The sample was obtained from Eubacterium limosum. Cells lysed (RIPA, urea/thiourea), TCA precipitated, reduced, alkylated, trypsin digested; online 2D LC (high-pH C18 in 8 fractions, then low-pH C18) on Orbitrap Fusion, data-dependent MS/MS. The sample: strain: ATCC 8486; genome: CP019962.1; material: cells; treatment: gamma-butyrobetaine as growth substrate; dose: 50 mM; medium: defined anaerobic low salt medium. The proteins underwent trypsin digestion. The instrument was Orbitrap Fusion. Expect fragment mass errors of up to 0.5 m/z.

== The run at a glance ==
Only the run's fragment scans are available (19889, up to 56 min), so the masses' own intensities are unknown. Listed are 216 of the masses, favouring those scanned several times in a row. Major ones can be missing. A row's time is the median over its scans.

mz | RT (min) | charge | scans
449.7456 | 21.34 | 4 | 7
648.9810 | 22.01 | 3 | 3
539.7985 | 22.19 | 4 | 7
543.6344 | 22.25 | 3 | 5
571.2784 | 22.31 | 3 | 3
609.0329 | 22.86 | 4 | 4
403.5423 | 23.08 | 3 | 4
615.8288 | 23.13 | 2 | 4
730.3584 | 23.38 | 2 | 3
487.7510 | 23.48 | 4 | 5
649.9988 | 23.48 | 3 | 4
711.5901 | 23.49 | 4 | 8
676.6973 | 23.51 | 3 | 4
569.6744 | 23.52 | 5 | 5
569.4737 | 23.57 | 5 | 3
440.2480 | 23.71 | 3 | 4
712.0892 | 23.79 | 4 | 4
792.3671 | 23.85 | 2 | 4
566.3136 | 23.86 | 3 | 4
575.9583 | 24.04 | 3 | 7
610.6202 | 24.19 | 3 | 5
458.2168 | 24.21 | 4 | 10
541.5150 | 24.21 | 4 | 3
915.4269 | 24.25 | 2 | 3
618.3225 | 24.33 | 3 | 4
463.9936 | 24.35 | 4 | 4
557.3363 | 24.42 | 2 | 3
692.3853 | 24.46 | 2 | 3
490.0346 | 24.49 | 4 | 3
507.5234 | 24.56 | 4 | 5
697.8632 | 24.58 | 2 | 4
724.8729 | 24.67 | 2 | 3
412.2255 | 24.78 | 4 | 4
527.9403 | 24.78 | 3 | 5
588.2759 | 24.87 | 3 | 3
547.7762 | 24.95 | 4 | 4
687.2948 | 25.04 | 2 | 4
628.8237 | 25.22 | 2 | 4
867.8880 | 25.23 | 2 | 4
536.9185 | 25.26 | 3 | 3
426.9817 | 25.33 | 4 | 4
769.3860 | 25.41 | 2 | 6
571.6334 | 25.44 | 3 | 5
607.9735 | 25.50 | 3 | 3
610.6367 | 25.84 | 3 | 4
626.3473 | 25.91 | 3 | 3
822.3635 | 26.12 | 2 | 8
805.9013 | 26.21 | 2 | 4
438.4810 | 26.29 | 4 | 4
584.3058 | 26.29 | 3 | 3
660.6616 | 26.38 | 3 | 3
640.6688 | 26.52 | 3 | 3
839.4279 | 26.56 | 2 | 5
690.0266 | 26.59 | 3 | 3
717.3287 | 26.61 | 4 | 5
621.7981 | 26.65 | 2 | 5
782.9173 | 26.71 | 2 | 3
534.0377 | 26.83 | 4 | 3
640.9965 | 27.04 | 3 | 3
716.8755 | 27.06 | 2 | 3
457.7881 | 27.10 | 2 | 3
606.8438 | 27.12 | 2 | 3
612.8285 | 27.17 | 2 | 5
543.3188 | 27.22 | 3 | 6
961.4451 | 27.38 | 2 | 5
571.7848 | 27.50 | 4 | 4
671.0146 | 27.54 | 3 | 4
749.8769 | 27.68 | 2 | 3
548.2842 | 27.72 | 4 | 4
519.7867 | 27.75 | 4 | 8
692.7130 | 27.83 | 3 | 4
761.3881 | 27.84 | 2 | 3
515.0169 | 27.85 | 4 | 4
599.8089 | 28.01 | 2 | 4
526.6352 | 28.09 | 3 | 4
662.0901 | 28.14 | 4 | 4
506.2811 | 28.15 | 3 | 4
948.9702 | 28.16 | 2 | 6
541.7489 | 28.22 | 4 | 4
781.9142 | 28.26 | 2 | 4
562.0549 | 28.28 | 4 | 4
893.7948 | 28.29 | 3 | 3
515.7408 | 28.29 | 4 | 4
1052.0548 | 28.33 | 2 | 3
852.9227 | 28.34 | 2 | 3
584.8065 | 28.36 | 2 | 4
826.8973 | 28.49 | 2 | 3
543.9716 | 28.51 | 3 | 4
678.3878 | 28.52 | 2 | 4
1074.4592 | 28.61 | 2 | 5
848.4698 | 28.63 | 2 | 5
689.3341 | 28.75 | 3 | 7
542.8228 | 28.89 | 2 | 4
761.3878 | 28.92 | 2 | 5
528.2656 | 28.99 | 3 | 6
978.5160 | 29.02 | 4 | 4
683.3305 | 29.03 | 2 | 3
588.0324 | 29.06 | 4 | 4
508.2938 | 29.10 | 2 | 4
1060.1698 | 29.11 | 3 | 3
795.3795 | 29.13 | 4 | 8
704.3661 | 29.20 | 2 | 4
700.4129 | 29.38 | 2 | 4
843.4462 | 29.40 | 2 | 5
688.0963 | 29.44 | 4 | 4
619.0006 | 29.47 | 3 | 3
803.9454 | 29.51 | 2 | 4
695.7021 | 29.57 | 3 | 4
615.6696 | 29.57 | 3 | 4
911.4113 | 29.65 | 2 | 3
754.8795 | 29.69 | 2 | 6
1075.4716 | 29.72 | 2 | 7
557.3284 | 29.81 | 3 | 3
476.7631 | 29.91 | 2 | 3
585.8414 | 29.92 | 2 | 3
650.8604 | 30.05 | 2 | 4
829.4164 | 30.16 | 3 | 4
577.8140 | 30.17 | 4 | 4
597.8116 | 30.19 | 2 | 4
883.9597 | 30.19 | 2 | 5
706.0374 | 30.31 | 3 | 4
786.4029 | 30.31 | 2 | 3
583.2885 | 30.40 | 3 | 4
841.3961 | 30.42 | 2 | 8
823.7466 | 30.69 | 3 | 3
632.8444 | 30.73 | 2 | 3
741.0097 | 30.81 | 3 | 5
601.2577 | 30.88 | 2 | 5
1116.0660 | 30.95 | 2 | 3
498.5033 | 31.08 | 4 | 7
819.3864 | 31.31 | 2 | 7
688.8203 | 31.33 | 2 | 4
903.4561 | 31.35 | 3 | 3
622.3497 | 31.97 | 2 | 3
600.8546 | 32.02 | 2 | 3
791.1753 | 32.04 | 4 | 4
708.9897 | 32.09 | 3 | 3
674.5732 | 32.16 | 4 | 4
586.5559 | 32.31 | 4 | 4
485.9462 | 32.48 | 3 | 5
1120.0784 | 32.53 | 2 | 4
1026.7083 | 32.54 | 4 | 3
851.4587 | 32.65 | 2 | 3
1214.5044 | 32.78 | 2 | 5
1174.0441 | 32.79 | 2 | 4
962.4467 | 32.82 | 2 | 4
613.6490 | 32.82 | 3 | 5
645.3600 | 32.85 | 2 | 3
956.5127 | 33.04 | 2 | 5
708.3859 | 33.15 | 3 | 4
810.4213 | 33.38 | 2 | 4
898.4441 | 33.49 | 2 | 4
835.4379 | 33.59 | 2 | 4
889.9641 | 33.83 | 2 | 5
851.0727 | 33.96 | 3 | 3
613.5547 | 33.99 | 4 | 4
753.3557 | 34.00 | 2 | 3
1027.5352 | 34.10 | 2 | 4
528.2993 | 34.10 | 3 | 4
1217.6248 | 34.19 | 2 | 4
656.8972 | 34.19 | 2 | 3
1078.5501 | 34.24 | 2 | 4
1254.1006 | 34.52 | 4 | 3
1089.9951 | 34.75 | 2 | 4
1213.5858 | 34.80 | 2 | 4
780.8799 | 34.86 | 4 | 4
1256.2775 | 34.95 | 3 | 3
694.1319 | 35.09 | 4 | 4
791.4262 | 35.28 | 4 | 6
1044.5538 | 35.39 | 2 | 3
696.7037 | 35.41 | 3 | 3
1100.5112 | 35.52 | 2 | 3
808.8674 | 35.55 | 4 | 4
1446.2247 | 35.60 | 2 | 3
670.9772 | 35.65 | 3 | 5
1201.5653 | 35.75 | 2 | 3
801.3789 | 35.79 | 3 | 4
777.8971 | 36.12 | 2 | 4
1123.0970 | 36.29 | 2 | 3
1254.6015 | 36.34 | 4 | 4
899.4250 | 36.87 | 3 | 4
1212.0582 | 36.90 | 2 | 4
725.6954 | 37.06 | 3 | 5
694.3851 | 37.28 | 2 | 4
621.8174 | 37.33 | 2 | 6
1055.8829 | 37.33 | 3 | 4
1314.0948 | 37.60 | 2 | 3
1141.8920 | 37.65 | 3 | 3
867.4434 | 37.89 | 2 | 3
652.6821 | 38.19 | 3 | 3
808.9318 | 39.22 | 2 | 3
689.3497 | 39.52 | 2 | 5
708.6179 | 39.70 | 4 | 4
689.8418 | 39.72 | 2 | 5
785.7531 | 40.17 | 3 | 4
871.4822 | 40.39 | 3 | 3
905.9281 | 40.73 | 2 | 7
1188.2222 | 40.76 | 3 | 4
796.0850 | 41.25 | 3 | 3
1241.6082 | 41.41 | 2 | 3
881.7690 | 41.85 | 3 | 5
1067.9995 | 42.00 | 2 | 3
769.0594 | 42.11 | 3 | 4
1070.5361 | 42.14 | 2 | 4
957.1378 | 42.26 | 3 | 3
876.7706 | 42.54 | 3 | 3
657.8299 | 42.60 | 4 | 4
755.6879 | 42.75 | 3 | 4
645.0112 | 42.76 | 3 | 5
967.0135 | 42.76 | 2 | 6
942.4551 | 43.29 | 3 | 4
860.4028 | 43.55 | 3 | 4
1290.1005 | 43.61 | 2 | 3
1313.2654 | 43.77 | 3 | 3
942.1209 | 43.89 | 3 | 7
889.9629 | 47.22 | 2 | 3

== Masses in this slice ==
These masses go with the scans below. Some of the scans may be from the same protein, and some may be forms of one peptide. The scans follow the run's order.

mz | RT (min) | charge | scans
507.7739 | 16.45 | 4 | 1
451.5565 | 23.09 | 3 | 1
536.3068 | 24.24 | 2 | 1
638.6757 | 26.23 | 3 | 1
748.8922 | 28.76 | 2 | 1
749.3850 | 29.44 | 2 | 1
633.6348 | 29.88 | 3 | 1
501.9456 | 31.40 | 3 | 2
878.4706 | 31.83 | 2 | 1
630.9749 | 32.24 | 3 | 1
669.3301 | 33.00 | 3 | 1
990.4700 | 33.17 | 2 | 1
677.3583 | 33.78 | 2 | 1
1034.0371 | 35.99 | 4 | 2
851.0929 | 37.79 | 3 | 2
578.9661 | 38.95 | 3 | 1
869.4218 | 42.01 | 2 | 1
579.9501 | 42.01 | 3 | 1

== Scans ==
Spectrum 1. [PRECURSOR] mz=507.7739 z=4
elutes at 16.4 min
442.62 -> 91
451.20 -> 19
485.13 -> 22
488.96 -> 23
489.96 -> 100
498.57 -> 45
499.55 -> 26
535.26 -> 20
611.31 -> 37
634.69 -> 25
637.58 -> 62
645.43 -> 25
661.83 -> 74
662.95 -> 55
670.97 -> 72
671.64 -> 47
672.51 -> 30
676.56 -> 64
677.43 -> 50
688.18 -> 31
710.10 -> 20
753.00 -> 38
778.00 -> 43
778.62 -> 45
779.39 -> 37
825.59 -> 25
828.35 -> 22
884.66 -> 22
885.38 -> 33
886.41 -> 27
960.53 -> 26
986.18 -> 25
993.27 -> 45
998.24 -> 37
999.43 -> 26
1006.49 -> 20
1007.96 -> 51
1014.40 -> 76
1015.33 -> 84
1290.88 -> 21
Suggested sequence: no peptide assigned

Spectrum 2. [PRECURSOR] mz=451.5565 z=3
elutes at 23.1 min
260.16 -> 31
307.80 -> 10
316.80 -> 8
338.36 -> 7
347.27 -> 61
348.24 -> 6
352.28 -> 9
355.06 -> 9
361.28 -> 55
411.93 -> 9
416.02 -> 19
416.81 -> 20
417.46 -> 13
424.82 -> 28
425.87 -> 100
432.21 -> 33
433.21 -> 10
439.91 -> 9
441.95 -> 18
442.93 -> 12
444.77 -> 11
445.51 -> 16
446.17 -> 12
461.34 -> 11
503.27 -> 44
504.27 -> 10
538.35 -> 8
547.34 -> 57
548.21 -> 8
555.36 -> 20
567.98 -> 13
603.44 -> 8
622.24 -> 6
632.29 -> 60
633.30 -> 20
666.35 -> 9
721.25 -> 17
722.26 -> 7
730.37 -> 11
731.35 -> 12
Suggested sequence: FKEC(cam)GVEAGDIK
Confidence: confident
From: Phenylacetate-coenzyme A ligase (B2M23_02320, A0AAC9W1W8)
Marked peaks:
ion	m/z
b7++	425.87
y6+	632.29
b10++	547.34
b6++	361.28
y5+	503.27
y4+	432.21
y2+	260.16
b7-H2O++	416.81
y6+ M+1	633.30
b6+	721.25
precursor-H2O+++	445.51
y7+	731.35
b8++	461.34
y5+ M+1	504.27
y4+ M+1	433.21
b6-H2O++	352.28
y11++	603.44
b10-H2O++	538.35
y6++	316.80
b6+ M+1	722.26
b5+	622.24

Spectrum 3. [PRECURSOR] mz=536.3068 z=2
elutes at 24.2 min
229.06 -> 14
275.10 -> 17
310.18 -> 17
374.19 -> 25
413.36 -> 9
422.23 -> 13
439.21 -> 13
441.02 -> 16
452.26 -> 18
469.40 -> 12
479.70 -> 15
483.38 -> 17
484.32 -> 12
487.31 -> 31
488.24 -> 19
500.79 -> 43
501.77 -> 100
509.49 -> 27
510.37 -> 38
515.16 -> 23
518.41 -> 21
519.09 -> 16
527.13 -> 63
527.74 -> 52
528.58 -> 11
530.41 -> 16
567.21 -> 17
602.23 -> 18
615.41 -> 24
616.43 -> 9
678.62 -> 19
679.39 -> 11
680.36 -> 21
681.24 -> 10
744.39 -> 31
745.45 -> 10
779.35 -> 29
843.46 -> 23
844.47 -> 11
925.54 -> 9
Suggested sequence: EVVEQIVQK
Confidence: confident
From: Cell envelope-related transcriptional attenuator domain-containing protein (B2M23_07210, A0AAC9QTE0)
Marked peaks:
ion	m/z
precursor-H2O++	527.13
y4+	487.31
y6+	744.39
b7-H2O+	779.35
y3+	374.19
y5+	615.41
y7+	843.46
b6-H2O+	680.36
b5-H2O+	567.21
y2+	275.10
b3-H2O+	310.18
b2+	229.06
b4-H2O+	439.21
y7++	422.23
y7+ M+1	844.47
b6-H2O+ M+1	681.24
y6+ M+1	745.45
b8+ or y8-NH3+	925.54
y5+ M+1	616.43

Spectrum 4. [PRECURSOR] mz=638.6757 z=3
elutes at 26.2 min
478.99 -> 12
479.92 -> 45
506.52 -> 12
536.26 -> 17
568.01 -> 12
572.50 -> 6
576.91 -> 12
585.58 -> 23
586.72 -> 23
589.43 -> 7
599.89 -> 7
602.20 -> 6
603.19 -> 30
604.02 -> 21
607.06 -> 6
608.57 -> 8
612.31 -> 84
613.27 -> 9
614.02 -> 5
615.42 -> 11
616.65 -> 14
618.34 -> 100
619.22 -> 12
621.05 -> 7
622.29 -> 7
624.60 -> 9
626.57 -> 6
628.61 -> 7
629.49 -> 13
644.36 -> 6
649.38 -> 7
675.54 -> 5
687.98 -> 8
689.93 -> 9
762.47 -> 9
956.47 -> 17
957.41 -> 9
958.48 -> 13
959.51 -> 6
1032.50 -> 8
Suggested sequence: IHSSSGTTGQPVIIPYTR
Confidence: fairly confident
From: Phenylacetate-coenzyme A ligase (B2M23_02320, A0AAC9W1W8)
Marked peaks:
ion	m/z
y8++	479.92
b10+	956.47
y4+	536.26
y8+	958.48
b12-H2O++	568.01
b12++	576.91
b10++	478.99
b14++	689.93
b10+ M+1	957.41
b13-H2O++	624.60
y6+	762.47
y5+	649.38
y10++	572.50
y8+ M+1	959.51
y11-H2O++	614.02

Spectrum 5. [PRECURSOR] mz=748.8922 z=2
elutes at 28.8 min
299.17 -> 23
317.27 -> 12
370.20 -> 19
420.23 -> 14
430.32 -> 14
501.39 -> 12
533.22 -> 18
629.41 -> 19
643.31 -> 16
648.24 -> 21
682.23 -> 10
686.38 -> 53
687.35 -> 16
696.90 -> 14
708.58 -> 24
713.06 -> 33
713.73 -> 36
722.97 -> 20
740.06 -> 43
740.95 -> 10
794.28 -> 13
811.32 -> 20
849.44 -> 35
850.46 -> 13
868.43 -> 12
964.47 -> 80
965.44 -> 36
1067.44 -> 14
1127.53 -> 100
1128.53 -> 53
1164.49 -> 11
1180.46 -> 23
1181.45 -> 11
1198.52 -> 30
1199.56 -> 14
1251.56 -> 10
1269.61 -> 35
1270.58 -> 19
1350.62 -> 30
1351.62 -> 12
Suggested sequence: INAAYDYGGAALAVK
Confidence: confident
From: Cell envelope-related transcriptional attenuator domain-containing protein (B2M23_07210, A0AAC9QTE0)
Marked peaks:
ion	m/z
y11+	1127.53
y10+	964.47
y8+	686.38
y11+ M+1	1128.53
precursor-H2O++	740.06
y10+ M+1	965.44
y9+	849.44
y13+	1269.61
y12+	1198.52
b14+	1350.62
b3+	299.17
b12+	1180.46
b6+	648.24
b7+	811.32
b4+	370.20
y7+	629.41
y13+ M+1	1270.58
b5+	533.22
y8+ M+1	687.35
y12+ M+1	1199.56
y4+	430.32
b11+	1067.44
b7-NH3+	794.28
y9+ M+1	850.46
y3+	317.27
y5+	501.39
b8+	868.43
b14+ M+1	1351.62
b12+ M+1	1181.45
b13+	1251.56

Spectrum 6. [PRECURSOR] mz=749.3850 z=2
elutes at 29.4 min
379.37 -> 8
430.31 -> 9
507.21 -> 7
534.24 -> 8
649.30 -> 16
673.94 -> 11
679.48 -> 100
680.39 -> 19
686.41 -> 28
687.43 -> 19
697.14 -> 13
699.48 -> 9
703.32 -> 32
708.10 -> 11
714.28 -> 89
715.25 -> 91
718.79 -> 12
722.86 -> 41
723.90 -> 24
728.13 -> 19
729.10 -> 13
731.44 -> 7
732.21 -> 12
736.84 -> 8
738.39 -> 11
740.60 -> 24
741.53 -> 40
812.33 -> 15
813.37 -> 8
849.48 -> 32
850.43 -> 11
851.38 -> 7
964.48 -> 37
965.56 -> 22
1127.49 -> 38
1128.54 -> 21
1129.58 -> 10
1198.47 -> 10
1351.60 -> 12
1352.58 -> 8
Against scan 5, the neutral mass is about 0.99 Da heavier. Recurring here: that scan's y4+, y8+, y9+, y10+, y11+ and y12+.
Suggested sequence: IN(deam)AAYDYGGAALAVK
Confidence: fairly confident
From: Cell envelope-related transcriptional attenuator domain-containing protein (B2M23_07210, A0AAC9QTE0)
Marked peaks:
ion	m/z
y11+	1127.49
y10+	964.48
y9+	849.48
y8+	686.41
precursor-H2O++	740.60
y10+ M+1	965.56
y11+ M+1	1128.54
b6+	649.30
b7+	812.33
b14+	1351.60
y9+ M+1	850.43
y12+	1198.47
y4+	430.31
b14+ M+1	1352.58
b7+ M+1	813.37
b5+	534.24

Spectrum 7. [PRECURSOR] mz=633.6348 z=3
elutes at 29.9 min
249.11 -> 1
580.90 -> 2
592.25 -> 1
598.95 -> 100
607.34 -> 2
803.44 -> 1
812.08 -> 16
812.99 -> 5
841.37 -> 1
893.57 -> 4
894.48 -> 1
Suggested sequence: IYGNAC(cam)HEIFNEYIR
Confidence: tentative
From: Lysophospholipase (B2M23_00475, A0AAC9QQZ1), if the peptide is right
Marked peaks:
ion	m/z
y13++	812.08
y14++	893.57

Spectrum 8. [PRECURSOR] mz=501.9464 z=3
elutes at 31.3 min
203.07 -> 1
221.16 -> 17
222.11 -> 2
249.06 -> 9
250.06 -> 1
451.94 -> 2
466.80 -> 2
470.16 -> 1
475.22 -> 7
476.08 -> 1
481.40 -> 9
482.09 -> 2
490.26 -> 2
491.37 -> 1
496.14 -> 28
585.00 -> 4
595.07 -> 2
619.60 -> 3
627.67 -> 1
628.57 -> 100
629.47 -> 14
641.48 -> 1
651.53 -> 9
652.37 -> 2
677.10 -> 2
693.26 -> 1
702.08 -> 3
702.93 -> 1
Suggested sequence: TFSYPVLLLHGEK
Confidence: fairly confident
From: Lysophospholipase (B2M23_00475, A0AAC9QQZ1)
Marked peaks:
ion	m/z
y11++	628.57
precursor-H2O+++	496.14
a2+	221.16
b4-H2O+	481.40
b2+	249.06
y10++	585.00
y11-H2O++	619.60
y12++	702.08

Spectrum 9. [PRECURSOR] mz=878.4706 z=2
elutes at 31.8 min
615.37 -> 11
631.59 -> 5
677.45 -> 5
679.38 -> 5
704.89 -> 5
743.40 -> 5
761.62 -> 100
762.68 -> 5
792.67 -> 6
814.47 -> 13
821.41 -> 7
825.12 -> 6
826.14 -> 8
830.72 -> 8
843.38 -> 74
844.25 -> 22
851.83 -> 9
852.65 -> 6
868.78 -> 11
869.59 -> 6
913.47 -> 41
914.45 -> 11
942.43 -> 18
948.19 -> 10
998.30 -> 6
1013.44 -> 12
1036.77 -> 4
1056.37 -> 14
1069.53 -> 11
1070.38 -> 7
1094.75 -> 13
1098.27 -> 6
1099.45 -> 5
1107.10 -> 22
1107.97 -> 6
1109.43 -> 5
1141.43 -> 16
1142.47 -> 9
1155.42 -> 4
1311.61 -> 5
Suggested sequence: AYPLGIQAVPDEEVVR
Confidence: fairly confident
From: Phenylacetate-coenzyme A ligase (B2M23_02320, A0AAC9W1W8)
Marked peaks:
ion	m/z
y14++	761.62
y7+	843.38
b9+	913.47
y7+ M+1	844.25
y8+	942.43
y10+	1141.43
b8+	814.47
y9+	1013.44
b9+ M+1	914.45
b6+	615.37
y10+ M+1	1142.47
b7+	743.40
y12+	1311.61

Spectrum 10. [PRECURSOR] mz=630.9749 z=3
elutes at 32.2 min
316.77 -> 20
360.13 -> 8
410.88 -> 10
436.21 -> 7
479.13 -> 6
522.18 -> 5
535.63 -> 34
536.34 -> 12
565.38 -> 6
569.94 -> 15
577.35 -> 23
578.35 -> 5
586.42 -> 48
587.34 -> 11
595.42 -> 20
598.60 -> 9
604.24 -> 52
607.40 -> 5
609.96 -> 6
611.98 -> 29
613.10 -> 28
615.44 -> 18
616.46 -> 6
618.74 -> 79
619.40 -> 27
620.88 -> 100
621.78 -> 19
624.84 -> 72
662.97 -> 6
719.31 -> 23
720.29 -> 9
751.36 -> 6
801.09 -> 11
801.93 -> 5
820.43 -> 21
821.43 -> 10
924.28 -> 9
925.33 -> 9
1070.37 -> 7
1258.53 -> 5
Suggested sequence: no peptide assigned

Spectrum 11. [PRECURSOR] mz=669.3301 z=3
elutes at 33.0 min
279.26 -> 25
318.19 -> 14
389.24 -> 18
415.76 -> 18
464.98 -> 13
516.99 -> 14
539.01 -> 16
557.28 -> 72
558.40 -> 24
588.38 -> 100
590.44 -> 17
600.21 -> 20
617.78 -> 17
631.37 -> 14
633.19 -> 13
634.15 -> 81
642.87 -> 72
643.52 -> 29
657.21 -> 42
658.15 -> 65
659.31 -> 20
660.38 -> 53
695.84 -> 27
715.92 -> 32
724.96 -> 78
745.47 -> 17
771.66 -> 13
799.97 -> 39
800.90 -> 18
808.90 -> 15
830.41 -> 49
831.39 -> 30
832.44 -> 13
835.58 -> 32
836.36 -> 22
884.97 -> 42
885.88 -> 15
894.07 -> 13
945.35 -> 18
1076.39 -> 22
Suggested sequence: unassigned

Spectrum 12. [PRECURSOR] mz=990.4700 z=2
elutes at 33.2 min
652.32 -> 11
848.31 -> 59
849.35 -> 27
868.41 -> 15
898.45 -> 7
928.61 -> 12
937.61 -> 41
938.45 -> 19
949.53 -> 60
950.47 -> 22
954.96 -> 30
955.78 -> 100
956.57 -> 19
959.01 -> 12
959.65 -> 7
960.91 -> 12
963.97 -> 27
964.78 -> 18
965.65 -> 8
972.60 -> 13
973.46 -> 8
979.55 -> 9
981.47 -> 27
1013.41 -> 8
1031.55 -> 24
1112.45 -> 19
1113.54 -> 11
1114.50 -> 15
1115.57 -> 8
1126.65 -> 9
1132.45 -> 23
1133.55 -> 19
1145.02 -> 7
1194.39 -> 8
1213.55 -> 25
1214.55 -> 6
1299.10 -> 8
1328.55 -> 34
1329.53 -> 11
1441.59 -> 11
Suggested sequence: FLYDIDTYTPTDQLM(ox)K
Confidence: fairly confident
From: Cell envelope-related transcriptional attenuator domain-containing protein (B2M23_07210, A0AAC9QTE0)
Marked peaks:
ion	m/z
y8+	949.53
y7+	848.31
y11+	1328.55
y7+ M+1	849.35
precursor-H2O++	981.47
y10+	1213.55
b8+	1031.55
b9+	1132.45
y8+ M+1	950.47
b9+ M+1	1133.55
y9+	1112.45
b7+	868.41
b9-H2O+	1114.50
y12+	1441.59
b5+	652.32
y11+ M+1	1329.53
y9+ M+1	1113.54
b9-H2O+ M+1	1115.57
b8-H2O+	1013.41
y10+ M+1	1214.55

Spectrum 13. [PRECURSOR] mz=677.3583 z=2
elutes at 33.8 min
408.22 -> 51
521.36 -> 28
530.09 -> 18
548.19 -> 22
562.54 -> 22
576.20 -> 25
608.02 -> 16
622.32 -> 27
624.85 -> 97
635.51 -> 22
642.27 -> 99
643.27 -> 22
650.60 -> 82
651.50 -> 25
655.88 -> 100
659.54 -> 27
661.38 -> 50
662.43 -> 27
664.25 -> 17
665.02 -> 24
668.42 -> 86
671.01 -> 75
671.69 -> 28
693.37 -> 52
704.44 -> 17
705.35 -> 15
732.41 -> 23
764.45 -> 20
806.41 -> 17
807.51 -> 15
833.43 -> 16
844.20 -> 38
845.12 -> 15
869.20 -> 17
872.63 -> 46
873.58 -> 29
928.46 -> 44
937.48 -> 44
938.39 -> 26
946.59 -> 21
Suggested sequence: SDTIMIATLNFK
Confidence: confident
From: Cell envelope-related transcriptional attenuator domain-containing protein (B2M23_07210, A0AAC9QTE0)
Marked peaks:
ion	m/z
precursor-H2O++	668.42
y6+	693.37
y3+	408.22
b6+	661.38
b9-H2O+	928.46
y8+	937.48
y4+	521.36
y5+	622.32
b6+ M+1	662.43
y8+ M+1	938.39
b7+	732.41
b5+	548.19
b9+	946.59
y7+	806.41
b8+	833.43

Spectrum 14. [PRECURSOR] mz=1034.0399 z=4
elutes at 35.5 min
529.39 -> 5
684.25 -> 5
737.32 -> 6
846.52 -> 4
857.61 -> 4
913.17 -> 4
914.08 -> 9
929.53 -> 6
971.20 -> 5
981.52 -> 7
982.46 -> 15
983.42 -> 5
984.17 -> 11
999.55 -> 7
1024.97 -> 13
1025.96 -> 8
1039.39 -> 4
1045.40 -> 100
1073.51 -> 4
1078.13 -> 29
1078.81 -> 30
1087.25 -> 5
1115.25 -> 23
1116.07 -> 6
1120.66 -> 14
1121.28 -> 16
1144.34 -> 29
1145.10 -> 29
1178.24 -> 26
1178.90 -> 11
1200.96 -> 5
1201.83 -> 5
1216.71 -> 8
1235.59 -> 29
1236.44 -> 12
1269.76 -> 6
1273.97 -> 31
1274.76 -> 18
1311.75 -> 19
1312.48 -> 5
Suggested sequence: unknown

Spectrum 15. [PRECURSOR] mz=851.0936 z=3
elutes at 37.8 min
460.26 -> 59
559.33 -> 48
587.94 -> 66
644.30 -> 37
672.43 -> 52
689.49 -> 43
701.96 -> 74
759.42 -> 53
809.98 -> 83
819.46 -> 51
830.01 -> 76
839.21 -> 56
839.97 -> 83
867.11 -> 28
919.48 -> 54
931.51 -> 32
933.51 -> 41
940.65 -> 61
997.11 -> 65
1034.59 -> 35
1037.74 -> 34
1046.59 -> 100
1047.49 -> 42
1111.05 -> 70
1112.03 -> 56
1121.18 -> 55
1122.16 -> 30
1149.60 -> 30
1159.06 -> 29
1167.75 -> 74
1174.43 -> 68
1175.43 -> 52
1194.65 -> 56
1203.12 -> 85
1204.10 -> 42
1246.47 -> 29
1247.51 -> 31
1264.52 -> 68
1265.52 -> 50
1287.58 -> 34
Suggested sequence: YFYTNKDEIIDDTNFIVELAK
Confidence: confident
From: Lysophospholipase (B2M23_00475, A0AAC9QQZ1)
Marked peaks:
ion	m/z
b17++	1046.59
b20++	1203.12
b13++	809.98
b19++	1167.75
b11++	701.96
b18++	1111.05
y11+	1264.52
b9+	1174.43
b9++	587.94
b16++	997.11
b15++	940.65
y4+	460.26
y20++	1194.65
y19++	1121.18
b12++	759.42
y6+	672.43
b9+ M+1	1175.43
y7+	819.46
y11+ M+1	1265.52
y5+	559.33
y12++	689.49
y8+	933.51
b10++	644.30
y9+	1034.59
b10+	1287.58
y10+	1149.60
b14++	867.11

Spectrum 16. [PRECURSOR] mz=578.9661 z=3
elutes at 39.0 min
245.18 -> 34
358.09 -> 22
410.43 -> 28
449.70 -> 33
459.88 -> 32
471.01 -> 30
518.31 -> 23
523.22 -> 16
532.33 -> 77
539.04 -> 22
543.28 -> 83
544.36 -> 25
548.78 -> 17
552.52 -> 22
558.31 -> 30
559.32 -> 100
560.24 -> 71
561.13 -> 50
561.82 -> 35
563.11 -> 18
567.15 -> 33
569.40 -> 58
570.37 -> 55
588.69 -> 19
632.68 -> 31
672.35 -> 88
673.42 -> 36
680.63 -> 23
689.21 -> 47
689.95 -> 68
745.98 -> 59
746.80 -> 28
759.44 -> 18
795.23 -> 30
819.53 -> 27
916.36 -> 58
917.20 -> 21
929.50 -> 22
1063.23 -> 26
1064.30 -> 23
Relative to scan 15, this peptide measures about 816.38 Da lighter. The peaks in common include scan 15's y5+, y6+, y7+ and y12++. Moved by the same mass, divided by the ion's charge: that scan's b9+ to 358.09 (b3+ here), b10+ to 471.01 (b4+ here), b15++ to 532.33 (b9++ here), b16++ to 588.69 (b10++ here), b19++ to 759.44 (b13++ here).
Suggested sequence: DEIIDDTNFIVELAK
Confidence: confident
From: Lysophospholipase (B2M23_00475, A0AAC9QQZ1)
Marked peaks:
ion	m/z
y5+	559.32
y6+	672.35
b9++	532.33
y13++	745.98
b8+	916.36
y12++	689.21
y6+ M+1	673.42
b2+	245.18
b8-H2O++	449.70
y11++	632.68
a5+	558.31
b14++	795.23
b4+	471.01
y7++	410.43
y7+	819.53
b9+	1063.23
b9+ M+1	1064.30
b3+	358.09
b8+ M+1	917.20
b10++	588.69
b13++	759.44
b9-H2O++	523.22

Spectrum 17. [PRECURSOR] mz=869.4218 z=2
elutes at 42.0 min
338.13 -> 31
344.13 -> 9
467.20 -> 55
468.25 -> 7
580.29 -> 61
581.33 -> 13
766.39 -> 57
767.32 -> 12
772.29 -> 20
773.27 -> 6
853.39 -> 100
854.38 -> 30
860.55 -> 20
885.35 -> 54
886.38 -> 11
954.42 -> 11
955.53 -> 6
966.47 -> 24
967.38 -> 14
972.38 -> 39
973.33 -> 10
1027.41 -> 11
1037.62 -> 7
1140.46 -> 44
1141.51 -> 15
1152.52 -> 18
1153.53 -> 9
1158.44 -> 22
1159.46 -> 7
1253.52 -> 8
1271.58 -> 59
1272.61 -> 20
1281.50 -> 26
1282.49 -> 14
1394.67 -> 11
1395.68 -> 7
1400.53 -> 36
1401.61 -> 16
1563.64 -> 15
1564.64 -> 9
Suggested sequence: DEVIEDALSWIEYR
Confidence: confident
From: Lysophospholipase (B2M23_00475, A0AAC9QQZ1)
Marked peaks:
ion	m/z
y6+	853.39
y4+	580.29
b11+	1271.58
y5+	766.39
y3+	467.20
b8+	885.35
b10-H2O+	1140.46
b9+	972.38
b12+	1400.53
y2+	338.13
y6+ M+1	854.38
y10+	1281.50
y7+	966.47
b10+	1158.44
b7+	772.29
b11+ M+1	1272.61
precursor-H2O++	860.55
y9+	1152.52
b12+ M+1	1401.61
b10-H2O+ M+1	1141.51
b13+	1563.64
y10+ M+1	1282.49
y7+ M+1	967.38
y4+ M+1	581.33
y5+ M+1	767.32
b8+ M+1	886.38
y11+	1394.67
b9-H2O+	954.42
b9+ M+1	973.33
b13+ M+1	1564.64
b3+	344.13
y9+ M+1	1153.53
b11-H2O+	1253.52
b10+ M+1	1159.46
y8+	1037.62
y3+ M+1	468.25
y11+ M+1	1395.68
b7+ M+1	773.27
b9-H2O+ M+1	955.53

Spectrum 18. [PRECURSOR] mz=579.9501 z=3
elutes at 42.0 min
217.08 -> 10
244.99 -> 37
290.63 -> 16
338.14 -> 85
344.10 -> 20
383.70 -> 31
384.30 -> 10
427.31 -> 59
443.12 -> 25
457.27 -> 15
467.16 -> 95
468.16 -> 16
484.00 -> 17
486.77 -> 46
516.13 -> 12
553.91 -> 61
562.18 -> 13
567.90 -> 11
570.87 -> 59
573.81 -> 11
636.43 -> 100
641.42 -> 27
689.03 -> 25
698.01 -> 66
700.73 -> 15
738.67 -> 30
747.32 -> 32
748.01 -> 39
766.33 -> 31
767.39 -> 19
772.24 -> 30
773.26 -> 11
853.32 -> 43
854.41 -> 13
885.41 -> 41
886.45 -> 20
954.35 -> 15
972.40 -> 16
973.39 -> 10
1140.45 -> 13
The same neutral mass as scan 17, at another charge and at about the same time. Recurring here: that scan's b3+, b7+, b8+, b9+, y2+, y3+, y5+ and y6+.
Suggested sequence: DEVIEDALSWIEYR
Confidence: confident
From: Lysophospholipase (B2M23_00475, A0AAC9QQZ1)
Marked peaks:
ion	m/z
b11++	636.43
y3+	467.16
y2+	338.14
y11++	698.01
y6++	427.31
b10-H2O++	570.87
b9++	486.77
y6+	853.32
b8+	885.41
b2+	244.99
y12++	747.32
y5+	766.33
y5++	383.70
b7+	772.24
y10++	641.42
y11-H2O++	689.03
b8++	443.12
b3+	344.10
b8+ M+1	886.45
y5+ M+1	767.39
y7++	484.00
b9+	972.40
y3+ M+1	468.16
y4++	290.63
b12++	700.73
b4+	457.27
b9-H2O+	954.35
y6+ M+1	854.41
b10-H2O+	1140.45
y4-H2O+	562.18
y9-H2O++	567.90
b7+ M+1	773.26
a2+	217.08
b9+ M+1	973.39

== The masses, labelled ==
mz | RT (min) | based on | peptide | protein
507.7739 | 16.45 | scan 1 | no label | -
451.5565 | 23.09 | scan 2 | FKEC(cam)GVEAGDIK | Phenylacetate-coenzyme A ligase (A0AAC9W1W8)
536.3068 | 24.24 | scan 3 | EVVEQIVQK | Cell envelope-related transcriptional attenuator domain-containing protein (A0AAC9QTE0)
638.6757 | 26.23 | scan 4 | IHSSSGTTGQPVIIPYTR | Phenylacetate-coenzyme A ligase (A0AAC9W1W8)
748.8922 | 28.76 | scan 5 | INAAYDYGGAALAVK | Cell envelope-related transcriptional attenuator domain-containing protein (A0AAC9QTE0)
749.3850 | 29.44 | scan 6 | IN(deam)AAYDYGGAALAVK | Cell envelope-related transcriptional attenuator domain-containing protein (A0AAC9QTE0)
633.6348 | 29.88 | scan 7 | IYGNAC(cam)HEIFNEYIR (uncertain) | Lysophospholipase (A0AAC9QQZ1), if the peptide is right
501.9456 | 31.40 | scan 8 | TFSYPVLLLHGEK | Lysophospholipase (A0AAC9QQZ1)
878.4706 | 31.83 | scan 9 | AYPLGIQAVPDEEVVR | Phenylacetate-coenzyme A ligase (A0AAC9W1W8)
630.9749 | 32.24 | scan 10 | no label | -
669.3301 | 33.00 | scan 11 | no label | -
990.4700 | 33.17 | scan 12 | FLYDIDTYTPTDQLM(ox)K | Cell envelope-related transcriptional attenuator domain-containing protein (A0AAC9QTE0)
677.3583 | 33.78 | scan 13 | SDTIMIATLNFK | Cell envelope-related transcriptional attenuator domain-containing protein (A0AAC9QTE0)
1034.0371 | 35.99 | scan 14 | no label | -
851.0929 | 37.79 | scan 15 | YFYTNKDEIIDDTNFIVELAK | Lysophospholipase (A0AAC9QQZ1)
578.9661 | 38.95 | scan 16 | DEIIDDTNFIVELAK | Lysophospholipase (A0AAC9QQZ1)
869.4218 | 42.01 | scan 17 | DEVIEDALSWIEYR | Lysophospholipase (A0AAC9QQZ1)
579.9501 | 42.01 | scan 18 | DEVIEDALSWIEYR | Lysophospholipase (A0AAC9QQZ1)

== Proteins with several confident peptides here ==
- Scans 2, 4 and 9: 3 peptides of Phenylacetate-coenzyme A ligase (B2M23_02320, A0AAC9W1W8). These scans cover residues 27-38 and 57-90 of its 411 residues.
- Scans 3, 5, 6, 12 and 13: 4 peptides of Cell envelope-related transcriptional attenuator domain-containing protein (B2M23_07210, A0AAC9QTE0). These scans cover residues 72-83, 113-127, 223-231 and 312-327 of its 373 residues.
- Scans 8, 15, 16, 17 and 18: 4 peptides of Lysophospholipase (B2M23_00475, A0AAC9QQZ1). These scans cover residues 72-92, 201-213 and 253-266 of its 268 residues. Scan 7 may belong here too.